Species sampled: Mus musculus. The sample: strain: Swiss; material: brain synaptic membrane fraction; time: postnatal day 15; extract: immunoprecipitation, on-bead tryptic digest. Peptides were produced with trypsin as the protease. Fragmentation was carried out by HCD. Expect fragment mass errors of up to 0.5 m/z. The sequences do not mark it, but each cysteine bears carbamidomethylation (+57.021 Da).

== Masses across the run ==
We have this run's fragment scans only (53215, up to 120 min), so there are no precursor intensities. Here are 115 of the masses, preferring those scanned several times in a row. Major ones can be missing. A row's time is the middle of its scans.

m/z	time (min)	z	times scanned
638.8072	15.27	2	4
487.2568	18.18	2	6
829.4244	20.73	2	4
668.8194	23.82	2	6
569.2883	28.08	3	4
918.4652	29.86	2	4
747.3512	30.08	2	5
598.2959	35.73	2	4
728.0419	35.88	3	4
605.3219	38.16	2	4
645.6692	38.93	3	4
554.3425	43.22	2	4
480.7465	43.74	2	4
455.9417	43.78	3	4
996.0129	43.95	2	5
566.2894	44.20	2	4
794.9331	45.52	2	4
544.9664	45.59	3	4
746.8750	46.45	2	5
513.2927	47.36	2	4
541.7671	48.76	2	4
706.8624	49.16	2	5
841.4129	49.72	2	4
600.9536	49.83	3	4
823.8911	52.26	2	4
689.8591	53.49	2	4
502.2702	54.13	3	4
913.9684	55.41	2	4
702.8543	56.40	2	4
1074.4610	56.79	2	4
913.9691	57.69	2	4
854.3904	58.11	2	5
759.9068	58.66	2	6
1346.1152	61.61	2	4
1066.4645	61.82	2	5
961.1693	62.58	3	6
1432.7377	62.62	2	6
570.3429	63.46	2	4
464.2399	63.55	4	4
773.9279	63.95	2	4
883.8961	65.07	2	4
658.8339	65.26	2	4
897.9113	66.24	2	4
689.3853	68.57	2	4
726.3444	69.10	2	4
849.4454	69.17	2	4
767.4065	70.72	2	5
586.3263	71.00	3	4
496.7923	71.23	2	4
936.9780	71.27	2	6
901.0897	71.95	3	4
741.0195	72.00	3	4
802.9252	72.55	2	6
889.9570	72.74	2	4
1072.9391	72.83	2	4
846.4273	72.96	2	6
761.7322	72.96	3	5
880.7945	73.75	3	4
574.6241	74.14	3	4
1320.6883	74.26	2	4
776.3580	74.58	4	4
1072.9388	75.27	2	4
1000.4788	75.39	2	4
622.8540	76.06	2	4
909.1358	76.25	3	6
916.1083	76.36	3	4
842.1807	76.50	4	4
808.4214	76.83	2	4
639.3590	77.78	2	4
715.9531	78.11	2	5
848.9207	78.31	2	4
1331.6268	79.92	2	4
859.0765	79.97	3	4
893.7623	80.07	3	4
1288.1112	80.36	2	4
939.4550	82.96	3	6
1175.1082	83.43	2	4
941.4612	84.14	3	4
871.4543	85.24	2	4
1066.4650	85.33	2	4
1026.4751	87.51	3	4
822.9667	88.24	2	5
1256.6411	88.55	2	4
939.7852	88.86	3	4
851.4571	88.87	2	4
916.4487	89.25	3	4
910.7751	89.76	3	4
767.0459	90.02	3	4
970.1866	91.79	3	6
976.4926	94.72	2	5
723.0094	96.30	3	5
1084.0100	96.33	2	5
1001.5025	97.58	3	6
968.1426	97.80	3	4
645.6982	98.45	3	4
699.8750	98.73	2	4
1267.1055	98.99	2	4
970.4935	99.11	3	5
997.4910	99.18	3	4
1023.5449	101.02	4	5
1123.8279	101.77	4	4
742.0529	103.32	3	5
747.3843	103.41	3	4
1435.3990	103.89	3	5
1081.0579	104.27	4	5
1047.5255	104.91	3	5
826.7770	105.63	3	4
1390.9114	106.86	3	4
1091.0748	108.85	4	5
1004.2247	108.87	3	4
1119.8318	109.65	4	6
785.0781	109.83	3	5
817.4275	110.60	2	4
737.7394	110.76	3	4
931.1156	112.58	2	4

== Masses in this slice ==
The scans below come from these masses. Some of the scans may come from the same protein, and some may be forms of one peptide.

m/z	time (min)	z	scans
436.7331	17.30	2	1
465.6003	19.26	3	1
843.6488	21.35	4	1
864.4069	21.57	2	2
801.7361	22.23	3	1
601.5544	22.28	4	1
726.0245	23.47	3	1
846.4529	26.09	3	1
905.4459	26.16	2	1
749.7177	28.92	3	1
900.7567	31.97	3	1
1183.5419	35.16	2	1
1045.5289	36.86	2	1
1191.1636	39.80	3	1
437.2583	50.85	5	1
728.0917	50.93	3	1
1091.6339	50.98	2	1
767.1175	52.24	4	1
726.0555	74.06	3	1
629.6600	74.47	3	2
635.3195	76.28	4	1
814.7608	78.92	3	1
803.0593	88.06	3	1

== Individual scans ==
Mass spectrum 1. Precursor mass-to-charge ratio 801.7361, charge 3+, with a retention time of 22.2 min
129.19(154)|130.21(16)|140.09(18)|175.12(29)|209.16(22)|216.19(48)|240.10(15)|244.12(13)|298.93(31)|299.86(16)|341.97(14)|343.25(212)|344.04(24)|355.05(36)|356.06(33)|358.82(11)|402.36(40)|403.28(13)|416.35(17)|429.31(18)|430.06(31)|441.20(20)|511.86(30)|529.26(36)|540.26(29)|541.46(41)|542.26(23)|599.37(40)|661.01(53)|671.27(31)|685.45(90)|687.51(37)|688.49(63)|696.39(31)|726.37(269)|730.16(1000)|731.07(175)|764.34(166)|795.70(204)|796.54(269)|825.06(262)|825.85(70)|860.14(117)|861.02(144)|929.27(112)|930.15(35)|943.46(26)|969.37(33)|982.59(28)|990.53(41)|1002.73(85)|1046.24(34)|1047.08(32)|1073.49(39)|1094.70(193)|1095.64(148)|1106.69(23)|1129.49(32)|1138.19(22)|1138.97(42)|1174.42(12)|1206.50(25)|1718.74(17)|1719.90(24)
Fragment annotation:
| m/z | ion |
|---|---|
| 175.12 | y1 |
| 216.19 | b2 |
| 402.36 | y3 |
| 403.28 | y3 isotope |
| 529.26 | b5-H2O |
| 599.37 | y10(2+) |
| 685.45 | y6 |
| 730.16 | y19(3+) |
| 795.70 | parent-H2O(3+) |
| 825.06 | y14(2+) |
| 860.14 | b15(2+) |
| 929.27 | y16(2+) |
| 1002.73 | y17(2+) |
| 1046.24 | y18(2+) |
| 1094.70 | y19(2+) |
| 1206.50 | b11 |
| 1718.74 | b15 |
| 1719.90 | y15 |
Sequences that fit: {"SKPSFHAPEPKPHYDPADRAR": "99%"}
Protein: Mitogen-activated protein kinase kinase kinase kinase 4 (Map4k4, P97820)

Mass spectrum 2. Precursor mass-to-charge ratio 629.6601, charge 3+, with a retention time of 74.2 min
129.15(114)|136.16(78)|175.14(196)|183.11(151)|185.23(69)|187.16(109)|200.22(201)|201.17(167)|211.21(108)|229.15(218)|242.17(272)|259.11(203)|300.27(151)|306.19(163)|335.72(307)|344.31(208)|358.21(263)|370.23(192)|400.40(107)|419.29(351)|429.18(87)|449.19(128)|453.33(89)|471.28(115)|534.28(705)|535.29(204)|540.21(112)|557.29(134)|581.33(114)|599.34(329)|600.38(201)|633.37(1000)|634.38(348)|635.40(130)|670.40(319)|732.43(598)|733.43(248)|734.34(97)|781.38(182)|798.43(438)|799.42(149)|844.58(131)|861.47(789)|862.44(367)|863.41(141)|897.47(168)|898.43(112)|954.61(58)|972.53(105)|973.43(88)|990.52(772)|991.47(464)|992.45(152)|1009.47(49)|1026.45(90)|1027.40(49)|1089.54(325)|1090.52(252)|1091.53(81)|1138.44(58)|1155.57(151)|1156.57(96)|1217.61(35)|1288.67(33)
Fragment annotation:
| m/z | ion |
|---|---|
| 175.14 | y1 |
| 242.17 | b2 |
| 306.19 | y2 |
| 335.72 | b6(2+) |
| 370.23 | b3 |
| 419.29 | y3 |
| 449.19 | b8(2+) |
| 453.33 | b4-H2O |
| 471.28 | b4 |
| 534.28 | y4 |
| 535.29 | y4 isotope |
| 581.33 | b5-H2O |
| 599.34 | b5 |
| 633.37 | y5 |
| 634.38 | y5 isotope |
| 670.40 | b6 |
| 732.43 | y6 |
| 733.43 | y6 isotope |
| 781.38 | b7-NH3 |
| 798.43 | b7 |
| 799.42 | b7 isotope |
| 861.47 | y7 |
| 862.44 | y7 isotope |
| 897.47 | b8 |
| 898.43 | b8 isotope |
| 972.53 | y8-H2O |
| 990.52 | y8 |
| 991.47 | y8 isotope |
| 1009.47 | b9-NH3 |
| 1026.45 | b9 |
| 1027.40 | b9 isotope |
| 1089.54 | y9 |
| 1090.52 | y9 isotope |
| 1138.44 | b10-NH3 |
| 1155.57 | b10 |
| 1156.57 | b10 isotope |
| 1217.61 | y10 |
| 1288.67 | y11 |
Sequences that fit: {"LQQTQAQVEEVVDIMR": "99%"}
Protein: Vesicle-associated membrane protein 1 (Vamp1, Q62442)

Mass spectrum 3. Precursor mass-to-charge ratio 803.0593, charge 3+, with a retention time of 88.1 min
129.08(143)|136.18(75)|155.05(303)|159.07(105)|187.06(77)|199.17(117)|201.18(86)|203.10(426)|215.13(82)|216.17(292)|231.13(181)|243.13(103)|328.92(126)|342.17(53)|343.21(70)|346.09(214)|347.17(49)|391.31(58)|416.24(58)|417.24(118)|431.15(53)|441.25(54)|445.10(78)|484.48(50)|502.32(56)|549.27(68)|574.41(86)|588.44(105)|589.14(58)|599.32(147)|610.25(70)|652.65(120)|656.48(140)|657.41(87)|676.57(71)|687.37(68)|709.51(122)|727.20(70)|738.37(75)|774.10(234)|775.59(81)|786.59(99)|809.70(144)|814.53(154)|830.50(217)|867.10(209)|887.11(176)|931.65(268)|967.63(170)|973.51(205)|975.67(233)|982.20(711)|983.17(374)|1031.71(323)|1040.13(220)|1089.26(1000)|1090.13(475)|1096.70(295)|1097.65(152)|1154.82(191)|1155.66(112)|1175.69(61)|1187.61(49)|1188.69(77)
Fragment annotation:
| m/z | ion |
|---|---|
| 129.08 | y1-H2O |
| 203.10 | a2 |
| 231.13 | b2 |
| 243.13 | y2-NH3 |
| 346.09 | b3 |
| 391.31 | y3 |
| 417.24 | a4 |
| 445.10 | b4 |
| 589.14 | b10(2+) |
| 809.70 | y13(2+) |
| 867.10 | y14(2+) |
| 931.65 | y15(2+) |
| 982.20 | y16(2+) |
| 1031.71 | y17(2+) |
| 1089.26 | y18(2+) |
| 1154.82 | y19(2+) |
Sequences that fit: {"VMDVTEDEEEEIKLEINMLK": "99%"}
Protein: a variant or close relative of Mitogen-activated protein kinase kinase kinase kinase 4 (Map4k4, P97820)

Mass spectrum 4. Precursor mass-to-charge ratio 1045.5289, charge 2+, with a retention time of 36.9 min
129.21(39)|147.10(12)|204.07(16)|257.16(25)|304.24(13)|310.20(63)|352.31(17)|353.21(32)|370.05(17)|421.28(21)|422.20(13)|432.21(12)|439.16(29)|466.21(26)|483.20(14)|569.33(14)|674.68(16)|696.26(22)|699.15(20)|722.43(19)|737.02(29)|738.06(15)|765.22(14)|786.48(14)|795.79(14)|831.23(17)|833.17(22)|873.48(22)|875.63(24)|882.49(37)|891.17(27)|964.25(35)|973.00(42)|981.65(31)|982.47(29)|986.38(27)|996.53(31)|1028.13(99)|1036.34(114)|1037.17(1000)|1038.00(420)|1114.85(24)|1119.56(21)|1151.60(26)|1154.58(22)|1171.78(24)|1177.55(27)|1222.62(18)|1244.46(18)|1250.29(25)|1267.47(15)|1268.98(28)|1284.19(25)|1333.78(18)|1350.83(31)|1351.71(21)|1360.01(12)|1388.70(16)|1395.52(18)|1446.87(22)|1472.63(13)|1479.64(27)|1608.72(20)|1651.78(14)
Fragment annotation:
| m/z | ion |
|---|---|
| 129.21 | y1-H2O |
| 147.10 | y1 |
| 257.16 | b2 |
| 310.20 | y2 |
| 353.21 | b3-NH3 |
| 421.28 | y3-H2O |
| 439.16 | y3 |
| 466.21 | b4-NH3 |
| 696.26 | y5 |
| 996.53 | b8 |
| 1036.34 | parent-H2O(2+) |
| 1350.83 | y10 |
| 1351.71 | y10 isotope |
| 1479.64 | y11 |
Sequences that fit: {"QQLLQEQQLREQEEYK": "99%"}
Protein: Mitogen-activated protein kinase kinase kinase kinase 4 (Map4k4, P97820)

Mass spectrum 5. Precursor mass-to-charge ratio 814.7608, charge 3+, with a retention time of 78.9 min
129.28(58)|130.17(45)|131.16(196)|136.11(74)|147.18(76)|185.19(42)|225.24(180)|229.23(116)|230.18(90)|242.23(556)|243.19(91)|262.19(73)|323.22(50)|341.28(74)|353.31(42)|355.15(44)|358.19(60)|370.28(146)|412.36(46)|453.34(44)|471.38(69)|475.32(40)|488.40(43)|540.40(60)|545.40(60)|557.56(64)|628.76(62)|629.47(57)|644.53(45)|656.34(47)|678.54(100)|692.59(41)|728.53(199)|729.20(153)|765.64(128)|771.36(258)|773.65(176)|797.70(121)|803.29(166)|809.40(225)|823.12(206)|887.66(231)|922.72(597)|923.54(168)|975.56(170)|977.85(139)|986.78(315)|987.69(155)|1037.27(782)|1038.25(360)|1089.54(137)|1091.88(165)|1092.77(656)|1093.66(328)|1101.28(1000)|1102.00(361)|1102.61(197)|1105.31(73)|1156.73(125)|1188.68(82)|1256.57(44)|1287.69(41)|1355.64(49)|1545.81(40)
Relative to scan 2, the neutral mass is about 555.30 Da heavier. Shared peaks include that scan's b2, b3 and b4. Moved by the same mass: scan 2's y4 to 1089.54 (y9 here), y5 to 1188.68 (y10 here), y6 to 1287.69 (y11 here), y8 to 1545.81 (y13 here).
Fragment annotation:
| m/z | ion |
|---|---|
| 147.18 | y1 |
| 225.24 | b2-NH3 |
| 242.23 | b2 |
| 262.19 | y2 |
| 353.31 | b3-NH3 |
| 370.28 | b3 |
| 453.34 | b4-H2O |
| 471.38 | b4 |
| 475.32 | y4 |
| 545.40 | y9(2+) |
| 644.53 | y11(2+) |
| 728.53 | y19-H2O(3+) |
| 773.65 | y13(2+) |
| 823.12 | y14(2+) |
| 922.72 | y16(2+) |
| 975.56 | b17-H2O(2+) |
| 977.85 | y17-H2O(2+) or y17-NH3(2+) |
| 986.78 | y17(2+) |
| 1037.27 | y18(2+) |
| 1089.54 | y9 |
| 1101.28 | y19(2+) |
| 1188.68 | y10 |
| 1287.69 | y11 |
| 1545.81 | y13 |
Sequences that fit: {"LQQTQAQVEEVVDIMRVNVDK": "99%"}
Protein: Vesicle-associated membrane protein 1 (Vamp1, Q62442)

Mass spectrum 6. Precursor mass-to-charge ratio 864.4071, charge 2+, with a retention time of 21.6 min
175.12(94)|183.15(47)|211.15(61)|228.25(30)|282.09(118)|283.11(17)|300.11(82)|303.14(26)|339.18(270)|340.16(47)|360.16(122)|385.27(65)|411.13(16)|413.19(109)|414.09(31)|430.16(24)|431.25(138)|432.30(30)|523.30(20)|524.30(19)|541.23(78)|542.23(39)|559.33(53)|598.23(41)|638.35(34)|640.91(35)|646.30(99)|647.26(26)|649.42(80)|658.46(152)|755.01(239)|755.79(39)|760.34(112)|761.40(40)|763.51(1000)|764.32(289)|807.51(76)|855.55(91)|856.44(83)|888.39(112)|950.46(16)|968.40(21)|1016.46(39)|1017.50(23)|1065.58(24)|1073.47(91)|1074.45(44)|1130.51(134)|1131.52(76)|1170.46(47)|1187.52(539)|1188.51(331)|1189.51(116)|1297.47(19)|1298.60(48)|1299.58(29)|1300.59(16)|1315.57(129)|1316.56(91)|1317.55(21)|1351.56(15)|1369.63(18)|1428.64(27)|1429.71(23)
Fragment annotation:
| m/z | ion |
|---|---|
| 175.12 | y1 |
| 282.09 | b3-H2O |
| 300.11 | b3 |
| 303.14 | y2 |
| 360.16 | y3 |
| 385.27 | a4 |
| 413.19 | b4 |
| 431.25 | y4 |
| 432.30 | y4 isotope |
| 523.30 | b5-H2O |
| 559.33 | y5 |
| 598.23 | b6 |
| 638.35 | b7-NH3 |
| 646.30 | y6 |
| 647.26 | y6 isotope |
| 658.46 | y13(2+) |
| 760.34 | y7 |
| 761.40 | y7 isotope |
| 763.51 | y15(2+) |
| 855.55 | parent-H2O(2+) |
| 888.39 | y8 |
| 950.46 | b10-H2O |
| 968.40 | b10 |
| 1016.46 | y9 |
| 1017.50 | y9 isotope |
| 1065.58 | b11-NH3 |
| 1073.47 | y10 |
| 1074.45 | y10 isotope |
| 1130.51 | y11 |
| 1131.52 | y11 isotope |
| 1170.46 | y12-NH3 |
| 1187.52 | y12 |
| 1188.51 | y12 isotope |
| 1298.60 | y13-NH3 |
| 1299.58 | y13-NH3 isotope |
| 1315.57 | y13 |
| 1316.56 | y13 isotope |
| 1351.56 | b14-NH3 |
| 1428.64 | y14 |
| 1429.71 | y14 isotope |
Sequences that fit: {"DSPLQGGGQQNSQAGQR": "99%"}
Protein: Mitogen-activated protein kinase kinase kinase kinase 4 (Map4k4, P97820)

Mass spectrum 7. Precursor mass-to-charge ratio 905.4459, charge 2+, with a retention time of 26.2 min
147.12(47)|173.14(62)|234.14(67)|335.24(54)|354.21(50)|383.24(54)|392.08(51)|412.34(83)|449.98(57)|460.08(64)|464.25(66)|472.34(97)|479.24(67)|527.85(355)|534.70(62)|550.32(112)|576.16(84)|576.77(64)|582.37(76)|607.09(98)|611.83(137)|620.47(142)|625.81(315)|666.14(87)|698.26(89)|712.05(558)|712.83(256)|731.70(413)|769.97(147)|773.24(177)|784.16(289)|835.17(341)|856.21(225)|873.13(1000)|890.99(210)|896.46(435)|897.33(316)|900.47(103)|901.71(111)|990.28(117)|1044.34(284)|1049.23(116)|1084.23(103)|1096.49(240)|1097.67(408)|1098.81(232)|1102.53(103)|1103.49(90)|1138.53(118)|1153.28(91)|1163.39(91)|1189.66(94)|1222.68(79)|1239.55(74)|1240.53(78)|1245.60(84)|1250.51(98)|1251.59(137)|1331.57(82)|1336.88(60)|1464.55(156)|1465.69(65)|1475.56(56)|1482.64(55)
Fragment annotation:
| m/z | ion |
|---|---|
| 147.12 | y1 |
| 173.14 | a2 |
| 234.14 | y2 |
| 335.24 | y3 |
| 412.34 | y9(2+) |
| 479.24 | y5 |
| 550.32 | y6 |
| 896.46 | parent-H2O(2+) |
| 1102.53 | b10 |
| 1103.49 | b10 isotope |
| 1189.66 | b11 |
| 1331.57 | b13 |
| 1475.56 | b15 |
Sequences that fit: {"TVEELRSTADSAAGSTSK": "90%"}
Protein: Girdin (Ccdc88a, Q5SNZ0)

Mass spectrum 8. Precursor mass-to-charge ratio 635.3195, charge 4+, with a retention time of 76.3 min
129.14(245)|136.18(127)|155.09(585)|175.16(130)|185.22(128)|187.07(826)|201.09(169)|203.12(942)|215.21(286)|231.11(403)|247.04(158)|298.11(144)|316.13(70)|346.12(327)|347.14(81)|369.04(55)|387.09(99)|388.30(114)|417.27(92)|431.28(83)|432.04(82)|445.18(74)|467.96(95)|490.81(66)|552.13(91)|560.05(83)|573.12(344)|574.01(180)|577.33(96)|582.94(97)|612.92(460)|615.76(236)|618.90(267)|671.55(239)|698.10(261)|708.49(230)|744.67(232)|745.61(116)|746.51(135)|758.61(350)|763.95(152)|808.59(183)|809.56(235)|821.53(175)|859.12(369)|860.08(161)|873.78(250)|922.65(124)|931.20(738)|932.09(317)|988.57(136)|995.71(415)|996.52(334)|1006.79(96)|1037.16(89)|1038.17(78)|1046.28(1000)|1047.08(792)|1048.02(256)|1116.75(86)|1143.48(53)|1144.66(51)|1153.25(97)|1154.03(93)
Fragment annotation:
| m/z | ion |
|---|---|
| 203.12 | a2 |
| 231.11 | b2 |
| 346.12 | b3 |
| 388.30 | y3 |
| 445.18 | b4 |
| 490.81 | y12-H2O(3+) |
| 582.94 | y14(3+) |
| 615.76 | y10(2+) |
| 744.67 | y12(2+) |
| 746.51 | y6 |
| 873.78 | y14(2+) |
| 931.20 | y15(2+) |
| 988.57 | y8 |
| 995.71 | y16(2+) |
| 1037.16 | y17-H2O(2+) |
| 1046.28 | y17(2+) |
| 1116.75 | y9 |
| 1153.25 | y19(2+) |
Sequences that fit: {"VMDVTEDEEEEIKLEINMLKK picked at isotope +3": "95%"}
Protein: a variant or close relative of Mitogen-activated protein kinase kinase kinase kinase 4 (Map4k4, P97820)

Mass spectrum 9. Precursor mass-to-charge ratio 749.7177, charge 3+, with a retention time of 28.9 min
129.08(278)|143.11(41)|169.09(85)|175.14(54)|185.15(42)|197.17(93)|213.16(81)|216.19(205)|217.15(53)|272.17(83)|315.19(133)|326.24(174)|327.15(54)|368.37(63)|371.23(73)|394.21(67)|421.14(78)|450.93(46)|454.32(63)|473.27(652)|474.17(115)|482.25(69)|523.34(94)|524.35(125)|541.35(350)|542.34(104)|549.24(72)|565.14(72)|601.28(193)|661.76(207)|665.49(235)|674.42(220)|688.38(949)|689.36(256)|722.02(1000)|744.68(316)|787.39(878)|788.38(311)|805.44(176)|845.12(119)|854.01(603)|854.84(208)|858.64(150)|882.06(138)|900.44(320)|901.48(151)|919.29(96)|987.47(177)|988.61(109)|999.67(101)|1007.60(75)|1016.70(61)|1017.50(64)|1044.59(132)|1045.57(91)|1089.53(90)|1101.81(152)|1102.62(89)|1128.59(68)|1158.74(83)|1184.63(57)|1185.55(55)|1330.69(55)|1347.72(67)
Fragment annotation:
| m/z | ion |
|---|---|
| 175.14 | y1 |
| 216.19 | b2 |
| 368.37 | b7(2+) |
| 450.93 | y8(2+) |
| 473.27 | y4 |
| 474.17 | y4 isotope |
| 524.35 | b5-NH3 |
| 541.35 | b5 |
| 542.34 | b5 isotope |
| 601.28 | y5 |
| 665.49 | b13-H2O(2+) |
| 674.42 | b13(2+) |
| 688.38 | y6 |
| 689.36 | y6 isotope |
| 722.02 | b14-H2O(2+) |
| 787.39 | y7 |
| 788.38 | y7 isotope |
| 805.44 | y15(2+) |
| 845.12 | y16-H2O(2+) |
| 854.01 | y16(2+) |
| 900.44 | y8 |
| 901.48 | y8 isotope |
| 987.47 | y9 |
| 988.61 | y9 isotope |
| 1007.60 | y19-H2O(2+) |
| 1016.70 | y19(2+) |
| 1044.59 | y10 |
| 1045.57 | y10 isotope |
| 1089.53 | b10 |
| 1158.74 | y11 |
| 1330.69 | b13-NH3 |
| 1347.72 | b13 |
Sequences that fit: {"SKPVEPPPEQNGSIVSQPNSR": "99%"}
Protein: Synaptosomal-associated protein 29 (Snap29, Q9ERB0)

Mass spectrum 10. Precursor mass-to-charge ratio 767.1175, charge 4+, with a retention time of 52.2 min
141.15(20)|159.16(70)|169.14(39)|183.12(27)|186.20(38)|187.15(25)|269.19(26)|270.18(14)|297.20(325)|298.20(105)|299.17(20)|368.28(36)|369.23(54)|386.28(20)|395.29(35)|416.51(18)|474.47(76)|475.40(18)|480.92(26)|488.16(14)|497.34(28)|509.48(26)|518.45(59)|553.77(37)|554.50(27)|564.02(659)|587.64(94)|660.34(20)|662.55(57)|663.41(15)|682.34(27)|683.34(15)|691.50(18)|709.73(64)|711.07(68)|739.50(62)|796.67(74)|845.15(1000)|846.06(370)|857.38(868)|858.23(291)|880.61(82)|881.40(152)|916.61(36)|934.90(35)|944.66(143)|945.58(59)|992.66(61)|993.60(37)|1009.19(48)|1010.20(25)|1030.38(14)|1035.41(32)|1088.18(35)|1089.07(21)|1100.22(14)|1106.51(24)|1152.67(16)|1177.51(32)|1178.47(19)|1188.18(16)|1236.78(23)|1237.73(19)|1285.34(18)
Fragment annotation:
| m/z | ion |
|---|---|
| 183.12 | b2-H2O |
| 369.23 | b4 |
| 497.34 | b5 |
| 564.02 | y17(3+) |
| 587.64 | y18(3+) |
| 662.55 | y12(2+) |
| 711.07 | y13(2+) |
| 739.50 | y14(2+) |
| 796.67 | y16(2+) |
| 845.15 | y17(2+) |
| 857.38 | y27(3+) |
| 880.61 | y18(2+) |
| 944.66 | y20(2+) |
| 1009.19 | y21(2+) |
| 1088.18 | y23(2+) |
| 1236.78 | y26(2+) |
Sequences that fit: {"(ac)-SAPAQPPAEGTEGAAPGGGPPGPPPNMTSNRR": "99%"}
Protein: Vesicle-associated membrane protein 1 (Vamp1, Q62442)

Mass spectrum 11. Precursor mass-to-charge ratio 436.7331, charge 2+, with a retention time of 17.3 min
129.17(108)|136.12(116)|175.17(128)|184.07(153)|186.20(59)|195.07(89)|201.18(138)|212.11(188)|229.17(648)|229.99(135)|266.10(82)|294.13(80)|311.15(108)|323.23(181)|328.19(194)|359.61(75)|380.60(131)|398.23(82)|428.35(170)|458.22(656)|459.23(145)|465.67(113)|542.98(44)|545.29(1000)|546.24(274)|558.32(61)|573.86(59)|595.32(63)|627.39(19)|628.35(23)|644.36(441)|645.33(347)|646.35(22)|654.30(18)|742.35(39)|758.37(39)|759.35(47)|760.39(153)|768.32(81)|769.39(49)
Fragment annotation:
| m/z | ion |
|---|---|
| 175.17 | y1 |
| 201.18 | a2 |
| 212.11 | b2-NH3 |
| 229.17 | b2 |
| 311.15 | b3-NH3 |
| 328.19 | b3 |
| 398.23 | b4-NH3 |
| 458.22 | y4 |
| 459.23 | y4 isotope |
| 545.29 | y5 |
| 546.24 | y5 isotope |
| 627.39 | y6-NH3 |
| 644.36 | y6 |
| 758.37 | y7 |
Sequences that fit: {"NNVSPVSR": "99%"}
Protein: Mitogen-activated protein kinase kinase kinase kinase 4 (Map4k4, P97820)

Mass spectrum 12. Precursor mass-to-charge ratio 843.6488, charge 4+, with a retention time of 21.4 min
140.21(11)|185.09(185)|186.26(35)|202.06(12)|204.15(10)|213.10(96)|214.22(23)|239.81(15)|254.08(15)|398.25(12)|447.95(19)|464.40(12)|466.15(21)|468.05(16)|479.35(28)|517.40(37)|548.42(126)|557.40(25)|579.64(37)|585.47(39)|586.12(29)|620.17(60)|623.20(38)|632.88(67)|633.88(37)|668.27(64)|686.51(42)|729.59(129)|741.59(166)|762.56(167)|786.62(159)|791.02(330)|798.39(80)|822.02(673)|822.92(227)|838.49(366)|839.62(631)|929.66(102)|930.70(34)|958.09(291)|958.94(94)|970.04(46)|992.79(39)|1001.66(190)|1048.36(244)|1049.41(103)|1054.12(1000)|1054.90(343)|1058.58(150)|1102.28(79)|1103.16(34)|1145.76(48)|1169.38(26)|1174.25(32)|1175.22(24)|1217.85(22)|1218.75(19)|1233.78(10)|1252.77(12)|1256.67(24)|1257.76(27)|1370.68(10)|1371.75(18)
Fragment annotation:
| m/z | ion |
|---|---|
| 185.09 | a2 |
| 213.10 | b2 |
| 466.15 | b4 |
| 632.88 | y12(2+) |
| 668.27 | y20(3+) |
| 729.59 | b16(2+) |
| 822.02 | y16(2+) |
| 929.66 | y18(2+) |
| 958.09 | y19(2+) |
| 1001.66 | y20(2+) |
| 1054.12 | y33(3+) |
| 1058.58 | y21(2+) |
| 1102.28 | y22(2+) |
| 1145.76 | y23(2+) |
| 1174.25 | y24(2+) |
| 1217.85 | y25(2+) |
| 1256.67 | b14 |
| 1370.68 | b15 |
Sequences that fit: {"LVPRPGSGSSSGSSNSGSQPGSHPGSQSGSGERFR": "99%"}
Protein: Mitogen-activated protein kinase kinase kinase kinase 4 (Map4k4, P97820)

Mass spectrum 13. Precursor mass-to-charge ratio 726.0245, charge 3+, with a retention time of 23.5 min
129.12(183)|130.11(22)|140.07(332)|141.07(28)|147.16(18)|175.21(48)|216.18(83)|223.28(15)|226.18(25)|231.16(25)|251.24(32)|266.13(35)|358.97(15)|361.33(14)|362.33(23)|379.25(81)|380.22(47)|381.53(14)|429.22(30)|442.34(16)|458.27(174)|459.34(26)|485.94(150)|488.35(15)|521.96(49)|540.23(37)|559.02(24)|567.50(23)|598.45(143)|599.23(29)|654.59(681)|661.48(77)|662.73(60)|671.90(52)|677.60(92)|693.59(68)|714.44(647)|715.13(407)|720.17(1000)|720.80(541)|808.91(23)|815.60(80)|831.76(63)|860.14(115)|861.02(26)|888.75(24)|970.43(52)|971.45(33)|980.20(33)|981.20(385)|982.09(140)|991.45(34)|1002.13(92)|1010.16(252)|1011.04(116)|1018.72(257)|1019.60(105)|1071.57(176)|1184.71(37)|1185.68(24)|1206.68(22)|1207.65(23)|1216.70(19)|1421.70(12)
Compared with scan 1, the neutral mass is about 227.13 Da lighter. Shared peaks include scan 1's b2, b11, b15(2+) and y1. Shifted by that mass, divided by the ion's charge: scan 1's y6 to 458.27 (y4 here), y10(2+) to 485.94 (y8(2+) here), y16(2+) to 815.60 (y14(2+) here), y19(2+) to 981.20 (y17(2+) here), y19(3+) to 654.59 (y17(3+) here).
Fragment annotation:
| m/z | ion |
|---|---|
| 175.21 | y1 |
| 216.18 | b2 |
| 458.27 | y4 |
| 459.34 | y4 isotope |
| 485.94 | y8(2+) |
| 598.45 | y10(2+) |
| 654.59 | y17(3+) |
| 720.17 | parent-H2O(3+) |
| 720.80 | b13(2+) |
| 815.60 | y14(2+) |
| 860.14 | b15(2+) |
| 970.43 | y8 |
| 971.45 | y8 isotope |
| 981.20 | y17(2+) |
| 1206.68 | b11 |
| 1421.70 | y12 |
Sequences that fit: {"SKPSFHAPEPKPHYDPADR": "99%"}
Protein: Mitogen-activated protein kinase kinase kinase kinase 4 (Map4k4, P97820)

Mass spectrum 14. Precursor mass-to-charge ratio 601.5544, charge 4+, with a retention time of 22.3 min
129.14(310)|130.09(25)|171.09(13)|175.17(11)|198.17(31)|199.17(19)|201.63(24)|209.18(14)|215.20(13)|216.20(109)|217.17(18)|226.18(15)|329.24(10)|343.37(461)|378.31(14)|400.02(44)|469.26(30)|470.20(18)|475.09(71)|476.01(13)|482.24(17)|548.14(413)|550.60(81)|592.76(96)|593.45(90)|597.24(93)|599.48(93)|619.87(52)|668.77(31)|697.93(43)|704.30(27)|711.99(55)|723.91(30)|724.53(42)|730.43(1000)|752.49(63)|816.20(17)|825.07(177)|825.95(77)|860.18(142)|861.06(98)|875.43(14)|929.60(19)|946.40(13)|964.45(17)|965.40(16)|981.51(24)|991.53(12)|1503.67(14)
Same neutral mass as scan 1, at another charge and at about the same time. Recurring here: that scan's b2, b15(2+), y10(2+), y14(2+) and y19(3+).
Fragment annotation:
| m/z | ion |
|---|---|
| 198.17 | b2-H2O |
| 201.63 | y3(2+) |
| 216.20 | b2 |
| 550.60 | y14(3+) or y9(2+) |
| 597.24 | parent-H2O(4+) |
| 599.48 | y10(2+) |
| 619.87 | y16(3+) |
| 668.77 | y17(3+) |
| 697.93 | y18(3+) |
| 730.43 | y19(3+) |
| 825.07 | y14(2+) |
| 860.18 | b15(2+) |
| 981.51 | b9 |
Sequences that fit: {"SKPSFHAPEPKPHYDPADRAR": "98%"}
Protein: Mitogen-activated protein kinase kinase kinase kinase 4 (Map4k4, P97820)

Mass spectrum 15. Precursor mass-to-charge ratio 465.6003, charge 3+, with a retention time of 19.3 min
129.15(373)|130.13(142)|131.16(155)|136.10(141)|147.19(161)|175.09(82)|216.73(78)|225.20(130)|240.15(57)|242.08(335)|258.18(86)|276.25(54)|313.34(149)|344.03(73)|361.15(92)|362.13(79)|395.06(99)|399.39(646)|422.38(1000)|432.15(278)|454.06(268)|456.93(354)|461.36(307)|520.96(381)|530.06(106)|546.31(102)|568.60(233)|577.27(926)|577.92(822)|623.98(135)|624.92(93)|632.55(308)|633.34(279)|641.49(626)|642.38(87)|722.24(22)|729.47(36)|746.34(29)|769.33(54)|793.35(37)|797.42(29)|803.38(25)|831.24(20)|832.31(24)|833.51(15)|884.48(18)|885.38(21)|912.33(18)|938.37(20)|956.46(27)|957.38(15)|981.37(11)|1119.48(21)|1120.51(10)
Fragment annotation:
| m/z | ion |
|---|---|
| 175.09 | y1 |
| 216.73 | y3(2+) |
| 225.20 | b2-NH3 |
| 242.08 | b2 |
| 258.18 | y2-H2O |
| 276.25 | y2 |
| 399.39 | y6(2+) |
| 432.15 | y3 |
| 456.93 | y7(2+) |
| 520.96 | y8(2+) |
| 568.60 | y9-H2O(2+) |
| 577.27 | y9(2+) |
| 632.55 | y10-H2O(2+) |
| 641.49 | y10(2+) |
| 797.42 | y6 |
| 912.33 | y7 |
| 1119.48 | b9 |
| 1120.51 | b9 isotope |
Sequences that fit: {"IQLKDHIDRTR": "99%"}
Protein: Mitogen-activated protein kinase kinase kinase kinase 4 (Map4k4, P97820)

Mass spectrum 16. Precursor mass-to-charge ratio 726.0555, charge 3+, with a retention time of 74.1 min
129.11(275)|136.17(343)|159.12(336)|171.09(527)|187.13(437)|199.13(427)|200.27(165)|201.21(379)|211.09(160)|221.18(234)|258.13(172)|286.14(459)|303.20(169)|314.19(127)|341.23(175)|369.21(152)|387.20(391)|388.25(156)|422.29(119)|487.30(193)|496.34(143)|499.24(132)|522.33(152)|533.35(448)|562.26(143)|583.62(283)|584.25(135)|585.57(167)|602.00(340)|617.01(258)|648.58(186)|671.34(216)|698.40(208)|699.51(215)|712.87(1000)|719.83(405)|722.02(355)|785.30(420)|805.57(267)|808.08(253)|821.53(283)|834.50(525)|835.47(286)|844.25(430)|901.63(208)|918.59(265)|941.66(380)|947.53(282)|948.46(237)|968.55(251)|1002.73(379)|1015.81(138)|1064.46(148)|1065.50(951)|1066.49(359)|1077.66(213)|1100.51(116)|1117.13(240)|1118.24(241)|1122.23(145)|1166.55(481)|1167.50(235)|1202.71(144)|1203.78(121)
Fragment annotation:
| m/z | ion |
|---|---|
| 129.11 | y1-H2O |
| 159.12 | y3(2+) |
| 303.20 | b3 |
| 487.30 | b9(2+) |
| 499.24 | y5-H2O |
| 602.00 | y12(2+) |
| 671.34 | b13(2+) |
| 719.83 | parent-H2O(3+) |
| 834.50 | y8 |
| 835.47 | y8 isotope |
| 844.25 | y16(2+) |
| 901.63 | y17(2+) |
| 947.53 | y9 |
| 1002.73 | y19(2+) |
| 1202.71 | y12 |
| 1203.78 | y12 isotope |
Sequences that fit: {"GNMADKLKDPSALGFLEAAVK picked at isotope +1": "99%"}
Protein: Synaptotagmin-6 (Syt6, Q9R0N8)

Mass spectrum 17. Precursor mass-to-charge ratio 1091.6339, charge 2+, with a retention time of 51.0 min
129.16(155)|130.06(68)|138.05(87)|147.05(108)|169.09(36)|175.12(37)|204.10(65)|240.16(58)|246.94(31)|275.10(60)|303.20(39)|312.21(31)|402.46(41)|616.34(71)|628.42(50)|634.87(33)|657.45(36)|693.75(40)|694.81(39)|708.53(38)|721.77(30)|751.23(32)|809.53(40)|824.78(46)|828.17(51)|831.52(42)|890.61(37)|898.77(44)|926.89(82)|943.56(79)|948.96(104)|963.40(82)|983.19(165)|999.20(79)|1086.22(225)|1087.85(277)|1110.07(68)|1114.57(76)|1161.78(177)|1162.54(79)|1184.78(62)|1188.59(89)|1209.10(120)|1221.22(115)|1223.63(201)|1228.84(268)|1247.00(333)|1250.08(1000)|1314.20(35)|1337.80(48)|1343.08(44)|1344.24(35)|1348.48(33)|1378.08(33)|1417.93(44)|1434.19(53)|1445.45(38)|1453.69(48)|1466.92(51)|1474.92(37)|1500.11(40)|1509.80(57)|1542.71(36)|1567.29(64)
Fragment annotation:
| m/z | ion |
|---|---|
| 129.16 | y1-H2O |
| 147.05 | y1 |
| 240.16 | b2-H2O |
| 402.46 | y4 |
| 616.34 | y6 |
| 926.89 | b17(2+) |
| 963.40 | y18(2+) |
| 983.19 | b18(2+) |
| 1184.78 | y12 |
| 1223.63 | b11 |
Sequences that fit: {"KEVFRPLKPAGEVDLTALAK": "90%"}
Protein: a variant or close relative of Mitogen-activated protein kinase kinase kinase kinase 4 (Map4k4, P97820)

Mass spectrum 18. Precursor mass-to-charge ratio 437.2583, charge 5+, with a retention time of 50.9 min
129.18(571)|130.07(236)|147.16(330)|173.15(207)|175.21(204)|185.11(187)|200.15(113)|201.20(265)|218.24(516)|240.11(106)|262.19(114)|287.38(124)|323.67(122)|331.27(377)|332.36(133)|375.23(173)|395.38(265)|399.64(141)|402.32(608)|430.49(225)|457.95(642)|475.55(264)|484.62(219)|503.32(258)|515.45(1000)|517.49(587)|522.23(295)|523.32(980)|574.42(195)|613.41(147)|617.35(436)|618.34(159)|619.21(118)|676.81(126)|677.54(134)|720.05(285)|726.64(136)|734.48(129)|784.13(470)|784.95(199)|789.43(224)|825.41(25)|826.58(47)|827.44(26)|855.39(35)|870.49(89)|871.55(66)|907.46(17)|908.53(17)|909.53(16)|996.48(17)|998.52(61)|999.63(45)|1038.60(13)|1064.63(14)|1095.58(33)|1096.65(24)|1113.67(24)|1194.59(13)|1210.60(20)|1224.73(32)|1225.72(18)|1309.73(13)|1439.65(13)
Fragment annotation:
| m/z | ion |
|---|---|
| 129.18 | y1-H2O |
| 147.16 | y1 |
| 200.15 | y2-H2O |
| 201.20 | y2-NH3 |
| 218.24 | y2 |
| 240.11 | b2-H2O |
| 331.27 | y3 |
| 402.32 | y4 |
| 484.62 | b13(3+) |
| 503.32 | y5 |
| 523.32 | b14(3+) |
| 676.81 | b12(2+) |
| 726.64 | b13(2+) |
| 784.13 | b14(2+) |
| 870.49 | b7 |
| 1095.58 | b9 |
| 1096.65 | b9 isotope |
Sequences that fit: {"KEVFRPLKPAGEVDLTALAK": "99%"}
Protein: a variant or close relative of Mitogen-activated protein kinase kinase kinase kinase 4 (Map4k4, P97820)

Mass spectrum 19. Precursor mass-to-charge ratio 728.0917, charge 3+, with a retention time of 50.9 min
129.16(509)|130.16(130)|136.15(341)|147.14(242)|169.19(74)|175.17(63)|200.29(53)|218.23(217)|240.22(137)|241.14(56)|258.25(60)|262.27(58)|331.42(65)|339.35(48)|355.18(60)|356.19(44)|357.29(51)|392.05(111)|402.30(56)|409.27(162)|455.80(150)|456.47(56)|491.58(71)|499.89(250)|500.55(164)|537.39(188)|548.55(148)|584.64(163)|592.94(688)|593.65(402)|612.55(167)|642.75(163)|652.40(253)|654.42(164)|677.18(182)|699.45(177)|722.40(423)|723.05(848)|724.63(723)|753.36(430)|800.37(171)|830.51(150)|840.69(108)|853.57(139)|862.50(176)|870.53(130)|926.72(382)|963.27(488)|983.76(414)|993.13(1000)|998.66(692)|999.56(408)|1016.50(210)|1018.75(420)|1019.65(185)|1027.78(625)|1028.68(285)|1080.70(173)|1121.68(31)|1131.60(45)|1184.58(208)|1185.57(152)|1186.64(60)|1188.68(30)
The same neutral mass as scan 17, in a different charge state and at about the same time. Shared peaks include scan 17's b17(2+), y1, y4, y12 and y18(2+).
Fragment annotation:
| m/z | ion |
|---|---|
| 129.16 | y1-H2O |
| 147.14 | y1 |
| 200.29 | y2-H2O |
| 218.23 | y2 |
| 240.22 | b2-H2O |
| 258.25 | b2 |
| 331.42 | y3 |
| 339.35 | b3-H2O |
| 357.29 | b3 |
| 402.30 | y4 |
| 499.89 | b8(2+) or y10-H2O(2+) |
| 548.55 | b9(2+) |
| 592.94 | y12(2+) |
| 612.55 | b11(2+) |
| 642.75 | y18(3+) |
| 677.18 | b12(2+) |
| 722.40 | parent-H2O(3+) |
| 830.51 | y8 |
| 840.69 | b15(2+) |
| 853.57 | b7-NH3 |
| 870.53 | b7 |
| 926.72 | b17(2+) |
| 963.27 | y18(2+) |
| 998.66 | b8 |
| 999.56 | b8 isotope |
| 1016.50 | y10 |
| 1018.75 | b19(2+) |
| 1027.78 | y19(2+) |
| 1184.58 | y12 |
| 1185.57 | y12 isotope |
Sequences that fit: {"KEVFRPLKPAGEVDLTALAK": "99%"}
Protein: a variant or close relative of Mitogen-activated protein kinase kinase kinase kinase 4 (Map4k4, P97820)

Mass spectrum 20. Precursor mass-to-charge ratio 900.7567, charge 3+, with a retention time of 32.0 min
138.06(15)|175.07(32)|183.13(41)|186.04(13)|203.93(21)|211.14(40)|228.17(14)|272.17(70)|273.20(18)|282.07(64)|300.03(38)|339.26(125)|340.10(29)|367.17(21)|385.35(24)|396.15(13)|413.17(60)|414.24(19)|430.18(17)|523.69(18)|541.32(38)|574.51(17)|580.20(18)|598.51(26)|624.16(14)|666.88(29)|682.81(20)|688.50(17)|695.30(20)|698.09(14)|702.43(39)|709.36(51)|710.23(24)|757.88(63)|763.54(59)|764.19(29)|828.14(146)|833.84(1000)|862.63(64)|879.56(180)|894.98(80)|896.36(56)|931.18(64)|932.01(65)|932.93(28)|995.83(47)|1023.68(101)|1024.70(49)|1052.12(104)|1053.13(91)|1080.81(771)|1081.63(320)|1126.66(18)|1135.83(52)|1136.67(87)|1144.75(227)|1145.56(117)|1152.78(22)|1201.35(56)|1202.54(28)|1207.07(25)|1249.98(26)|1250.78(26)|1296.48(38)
Against scan 6, this peptide measures about 972.45 Da heavier. Shared peaks include scan 6's b3 and b4. Shifted by that mass, divided by the ion's charge: scan 6's y13(2+) to 1144.75 (y22(2+) here).
Fragment annotation:
| m/z | ion |
|---|---|
| 282.07 | b3-H2O |
| 300.03 | b3 |
| 413.17 | b4 |
| 414.24 | b4 isotope |
| 541.32 | b5 |
| 666.88 | y12(2+) |
| 682.81 | y19(3+) |
| 702.43 | y13(2+) |
| 763.54 | y22(3+) |
| 833.84 | y24(3+) |
| 862.63 | y25(3+) |
| 894.98 | parent-H2O(3+) |
| 931.18 | y17(2+) |
| 1023.68 | y19(2+) |
| 1052.12 | y20(2+) |
| 1080.81 | y21(2+) |
| 1144.75 | y22(2+) |
| 1201.35 | y23(2+) |
Sequences that fit: {"DSPLQGGGQQNSQAGQRN(deam)STSSIEPR": "70%", "DSPLQGGGQQNSQAGQ(deam)RNSTSSIEPR": "20%"}
The fragments leave the site open.
Protein: Mitogen-activated protein kinase kinase kinase kinase 4 (Map4k4, P97820)

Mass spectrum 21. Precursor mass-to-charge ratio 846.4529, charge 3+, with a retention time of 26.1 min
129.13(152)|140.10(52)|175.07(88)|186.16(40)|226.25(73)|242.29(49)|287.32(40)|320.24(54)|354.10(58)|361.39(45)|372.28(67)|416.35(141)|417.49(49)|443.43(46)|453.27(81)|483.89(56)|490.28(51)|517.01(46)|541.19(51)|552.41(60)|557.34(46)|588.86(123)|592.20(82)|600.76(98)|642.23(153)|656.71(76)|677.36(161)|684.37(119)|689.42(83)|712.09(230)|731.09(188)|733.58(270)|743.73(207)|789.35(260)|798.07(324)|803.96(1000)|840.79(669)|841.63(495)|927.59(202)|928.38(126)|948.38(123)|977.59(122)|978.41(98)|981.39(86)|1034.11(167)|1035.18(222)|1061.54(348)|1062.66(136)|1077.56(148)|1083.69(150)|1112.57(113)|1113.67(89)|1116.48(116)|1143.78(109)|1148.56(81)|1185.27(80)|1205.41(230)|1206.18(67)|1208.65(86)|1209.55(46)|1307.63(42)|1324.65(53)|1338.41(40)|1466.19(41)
Fragment annotation:
| m/z | ion |
|---|---|
| 129.13 | y1-H2O |
| 186.16 | b2 |
| 354.10 | b4-H2O |
| 416.35 | y3 |
| 417.49 | y3 isotope |
| 453.27 | b5-H2O |
| 557.34 | a6 |
| 642.23 | y5 |
| 684.37 | b7 or b13(2+) |
| 803.96 | y22(3+) |
| 927.59 | y16(2+) |
| 948.38 | b18(2+) |
| 1034.11 | y18(2+) |
| 1061.54 | b20(2+) |
| 1083.69 | y19(2+) |
| 1205.41 | y22(2+) |
Sequences that fit: {"KGSVVNVNPTNTRPQSDTPEIRK": "90%"}
Protein: Mitogen-activated protein kinase kinase kinase kinase 4 (Map4k4, P97820)

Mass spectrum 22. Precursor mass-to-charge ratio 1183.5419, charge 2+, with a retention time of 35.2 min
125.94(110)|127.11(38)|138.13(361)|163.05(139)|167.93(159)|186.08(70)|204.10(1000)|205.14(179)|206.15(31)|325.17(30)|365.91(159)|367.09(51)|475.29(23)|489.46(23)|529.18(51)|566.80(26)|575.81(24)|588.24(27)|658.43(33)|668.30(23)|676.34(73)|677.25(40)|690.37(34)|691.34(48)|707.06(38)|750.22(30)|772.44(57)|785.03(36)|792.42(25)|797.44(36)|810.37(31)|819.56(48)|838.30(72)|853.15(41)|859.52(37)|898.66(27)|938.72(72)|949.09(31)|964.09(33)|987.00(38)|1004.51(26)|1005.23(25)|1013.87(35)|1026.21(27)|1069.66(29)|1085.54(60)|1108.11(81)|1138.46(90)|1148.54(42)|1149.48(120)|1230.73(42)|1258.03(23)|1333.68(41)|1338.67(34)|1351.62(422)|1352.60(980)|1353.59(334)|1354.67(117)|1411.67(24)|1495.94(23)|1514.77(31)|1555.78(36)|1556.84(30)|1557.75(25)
Fragment annotation:
| m/z | ion |
|---|---|
| 475.29 | b4 |
| 489.46 | y4 |
| 658.43 | b6-H2O |
| 676.34 | b6 |
| 677.25 | b6 isotope |
Sequences that fit: {"FGRNSNMCQYTFQDKQVSR": "45%"}
Protein: TRAF-interacting protein with FHA domain-containing protein A (Tifa, Q793I8), if the peptide is right

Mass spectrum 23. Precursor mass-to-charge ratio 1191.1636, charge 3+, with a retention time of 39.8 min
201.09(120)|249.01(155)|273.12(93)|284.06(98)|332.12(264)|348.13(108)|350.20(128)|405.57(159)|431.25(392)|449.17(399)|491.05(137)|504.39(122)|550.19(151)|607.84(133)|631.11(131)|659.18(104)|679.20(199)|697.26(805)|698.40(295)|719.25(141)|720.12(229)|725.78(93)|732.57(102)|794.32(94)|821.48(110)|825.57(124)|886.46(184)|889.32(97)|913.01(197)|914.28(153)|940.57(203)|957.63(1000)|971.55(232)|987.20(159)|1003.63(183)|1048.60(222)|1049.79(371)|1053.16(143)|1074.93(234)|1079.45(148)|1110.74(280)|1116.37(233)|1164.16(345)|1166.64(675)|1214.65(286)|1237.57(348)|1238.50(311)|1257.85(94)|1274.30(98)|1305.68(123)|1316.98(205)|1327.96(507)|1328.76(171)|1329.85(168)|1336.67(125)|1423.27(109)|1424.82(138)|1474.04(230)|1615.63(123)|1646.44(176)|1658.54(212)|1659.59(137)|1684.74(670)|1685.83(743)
Fragment annotation:
| m/z | ion |
|---|---|
| 201.09 | b2 |
| 504.39 | y4 |
| 957.63 | y17(2+) |
| 971.55 | b9 |
| 1074.93 | b19(2+) |
| 1079.45 | y9 |
| 1166.64 | y10 |
| 1237.57 | y11 |
| 1238.50 | y11 isotope |
| 1257.85 | y22(2+) |
| 1336.67 | y12 |
| 1658.54 | b15 |
| 1659.59 | b15 isotope |
| 1684.74 | y15-NH3 |
| 1685.83 | y15-NH3 isotope |
Sequences that fit: {"TVSTQHSTESQDNDQPDYDSVASDEDTDVETR": "90%"}
Protein: ARF GTPase-activating protein GIT2 (Git2, Q9JLQ2)

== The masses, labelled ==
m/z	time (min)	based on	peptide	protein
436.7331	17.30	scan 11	NNVSPVSR	Map4k4
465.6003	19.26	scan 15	IQLKDHIDRTR	Map4k4
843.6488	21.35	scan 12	LVPRPGSGSSSGSSNSGSQPGSHPGSQSGSGERFR	Map4k4
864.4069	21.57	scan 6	DSPLQGGGQQNSQAGQR	Map4k4
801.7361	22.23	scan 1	SKPSFHAPEPKPHYDPADRAR	Map4k4
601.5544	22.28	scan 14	SKPSFHAPEPKPHYDPADRAR	Map4k4
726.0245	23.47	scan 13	SKPSFHAPEPKPHYDPADR	Map4k4
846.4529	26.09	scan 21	KGSVVNVNPTNTRPQSDTPEIRK	Map4k4
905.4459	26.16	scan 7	TVEELRSTADSAAGSTSK	Ccdc88a
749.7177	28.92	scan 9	SKPVEPPPEQNGSIVSQPNSR	Snap29
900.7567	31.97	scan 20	DSPLQGGGQQNSQAGQRN(deam)STSSIEPR (site uncertain)	Map4k4
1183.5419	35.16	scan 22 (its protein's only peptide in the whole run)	FGRNSNMCQYTFQDKQVSR (only a guess)	Tifa, if the peptide is right (rests on one peptide)
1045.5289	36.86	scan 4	QQLLQEQQLREQEEYK	Map4k4
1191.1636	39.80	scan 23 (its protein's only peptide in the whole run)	TVSTQHSTESQDNDQPDYDSVASDEDTDVETR	Git2 (rests on one peptide)
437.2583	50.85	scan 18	KEVFRPLKPAGEVDLTALAK	a variant or close relative of Map4k4
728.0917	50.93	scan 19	KEVFRPLKPAGEVDLTALAK	a variant or close relative of Map4k4
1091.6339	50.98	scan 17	KEVFRPLKPAGEVDLTALAK	a variant or close relative of Map4k4
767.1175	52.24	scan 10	(ac)-SAPAQPPAEGTEGAAPGGGPPGPPPNMTSNRR	Vamp1
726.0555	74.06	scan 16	GNMADKLKDPSALGFLEAAVK picked at isotope +1	Syt6
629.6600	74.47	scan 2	LQQTQAQVEEVVDIMR	Vamp1
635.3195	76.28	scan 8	VMDVTEDEEEEIKLEINMLKK picked at isotope +3	a variant or close relative of Map4k4
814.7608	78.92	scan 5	LQQTQAQVEEVVDIMRVNVDK	Vamp1
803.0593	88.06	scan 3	VMDVTEDEEEEIKLEINMLK	a variant or close relative of Map4k4

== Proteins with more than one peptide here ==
- Scans 1, 3, 4, 6, 8, 11, 12, 13, 14, 15, 17, 18, 19, 20 and 21: 12 peptides of Mitogen-activated protein kinase kinase kinase kinase 4 (Map4k4, P97820) or of its close relatives.
- Scans 2, 5 and 10: 3 peptides of Vesicle-associated membrane protein 1 (Vamp1, Q62442). These scans cover residues 2-54 of its 118 residues.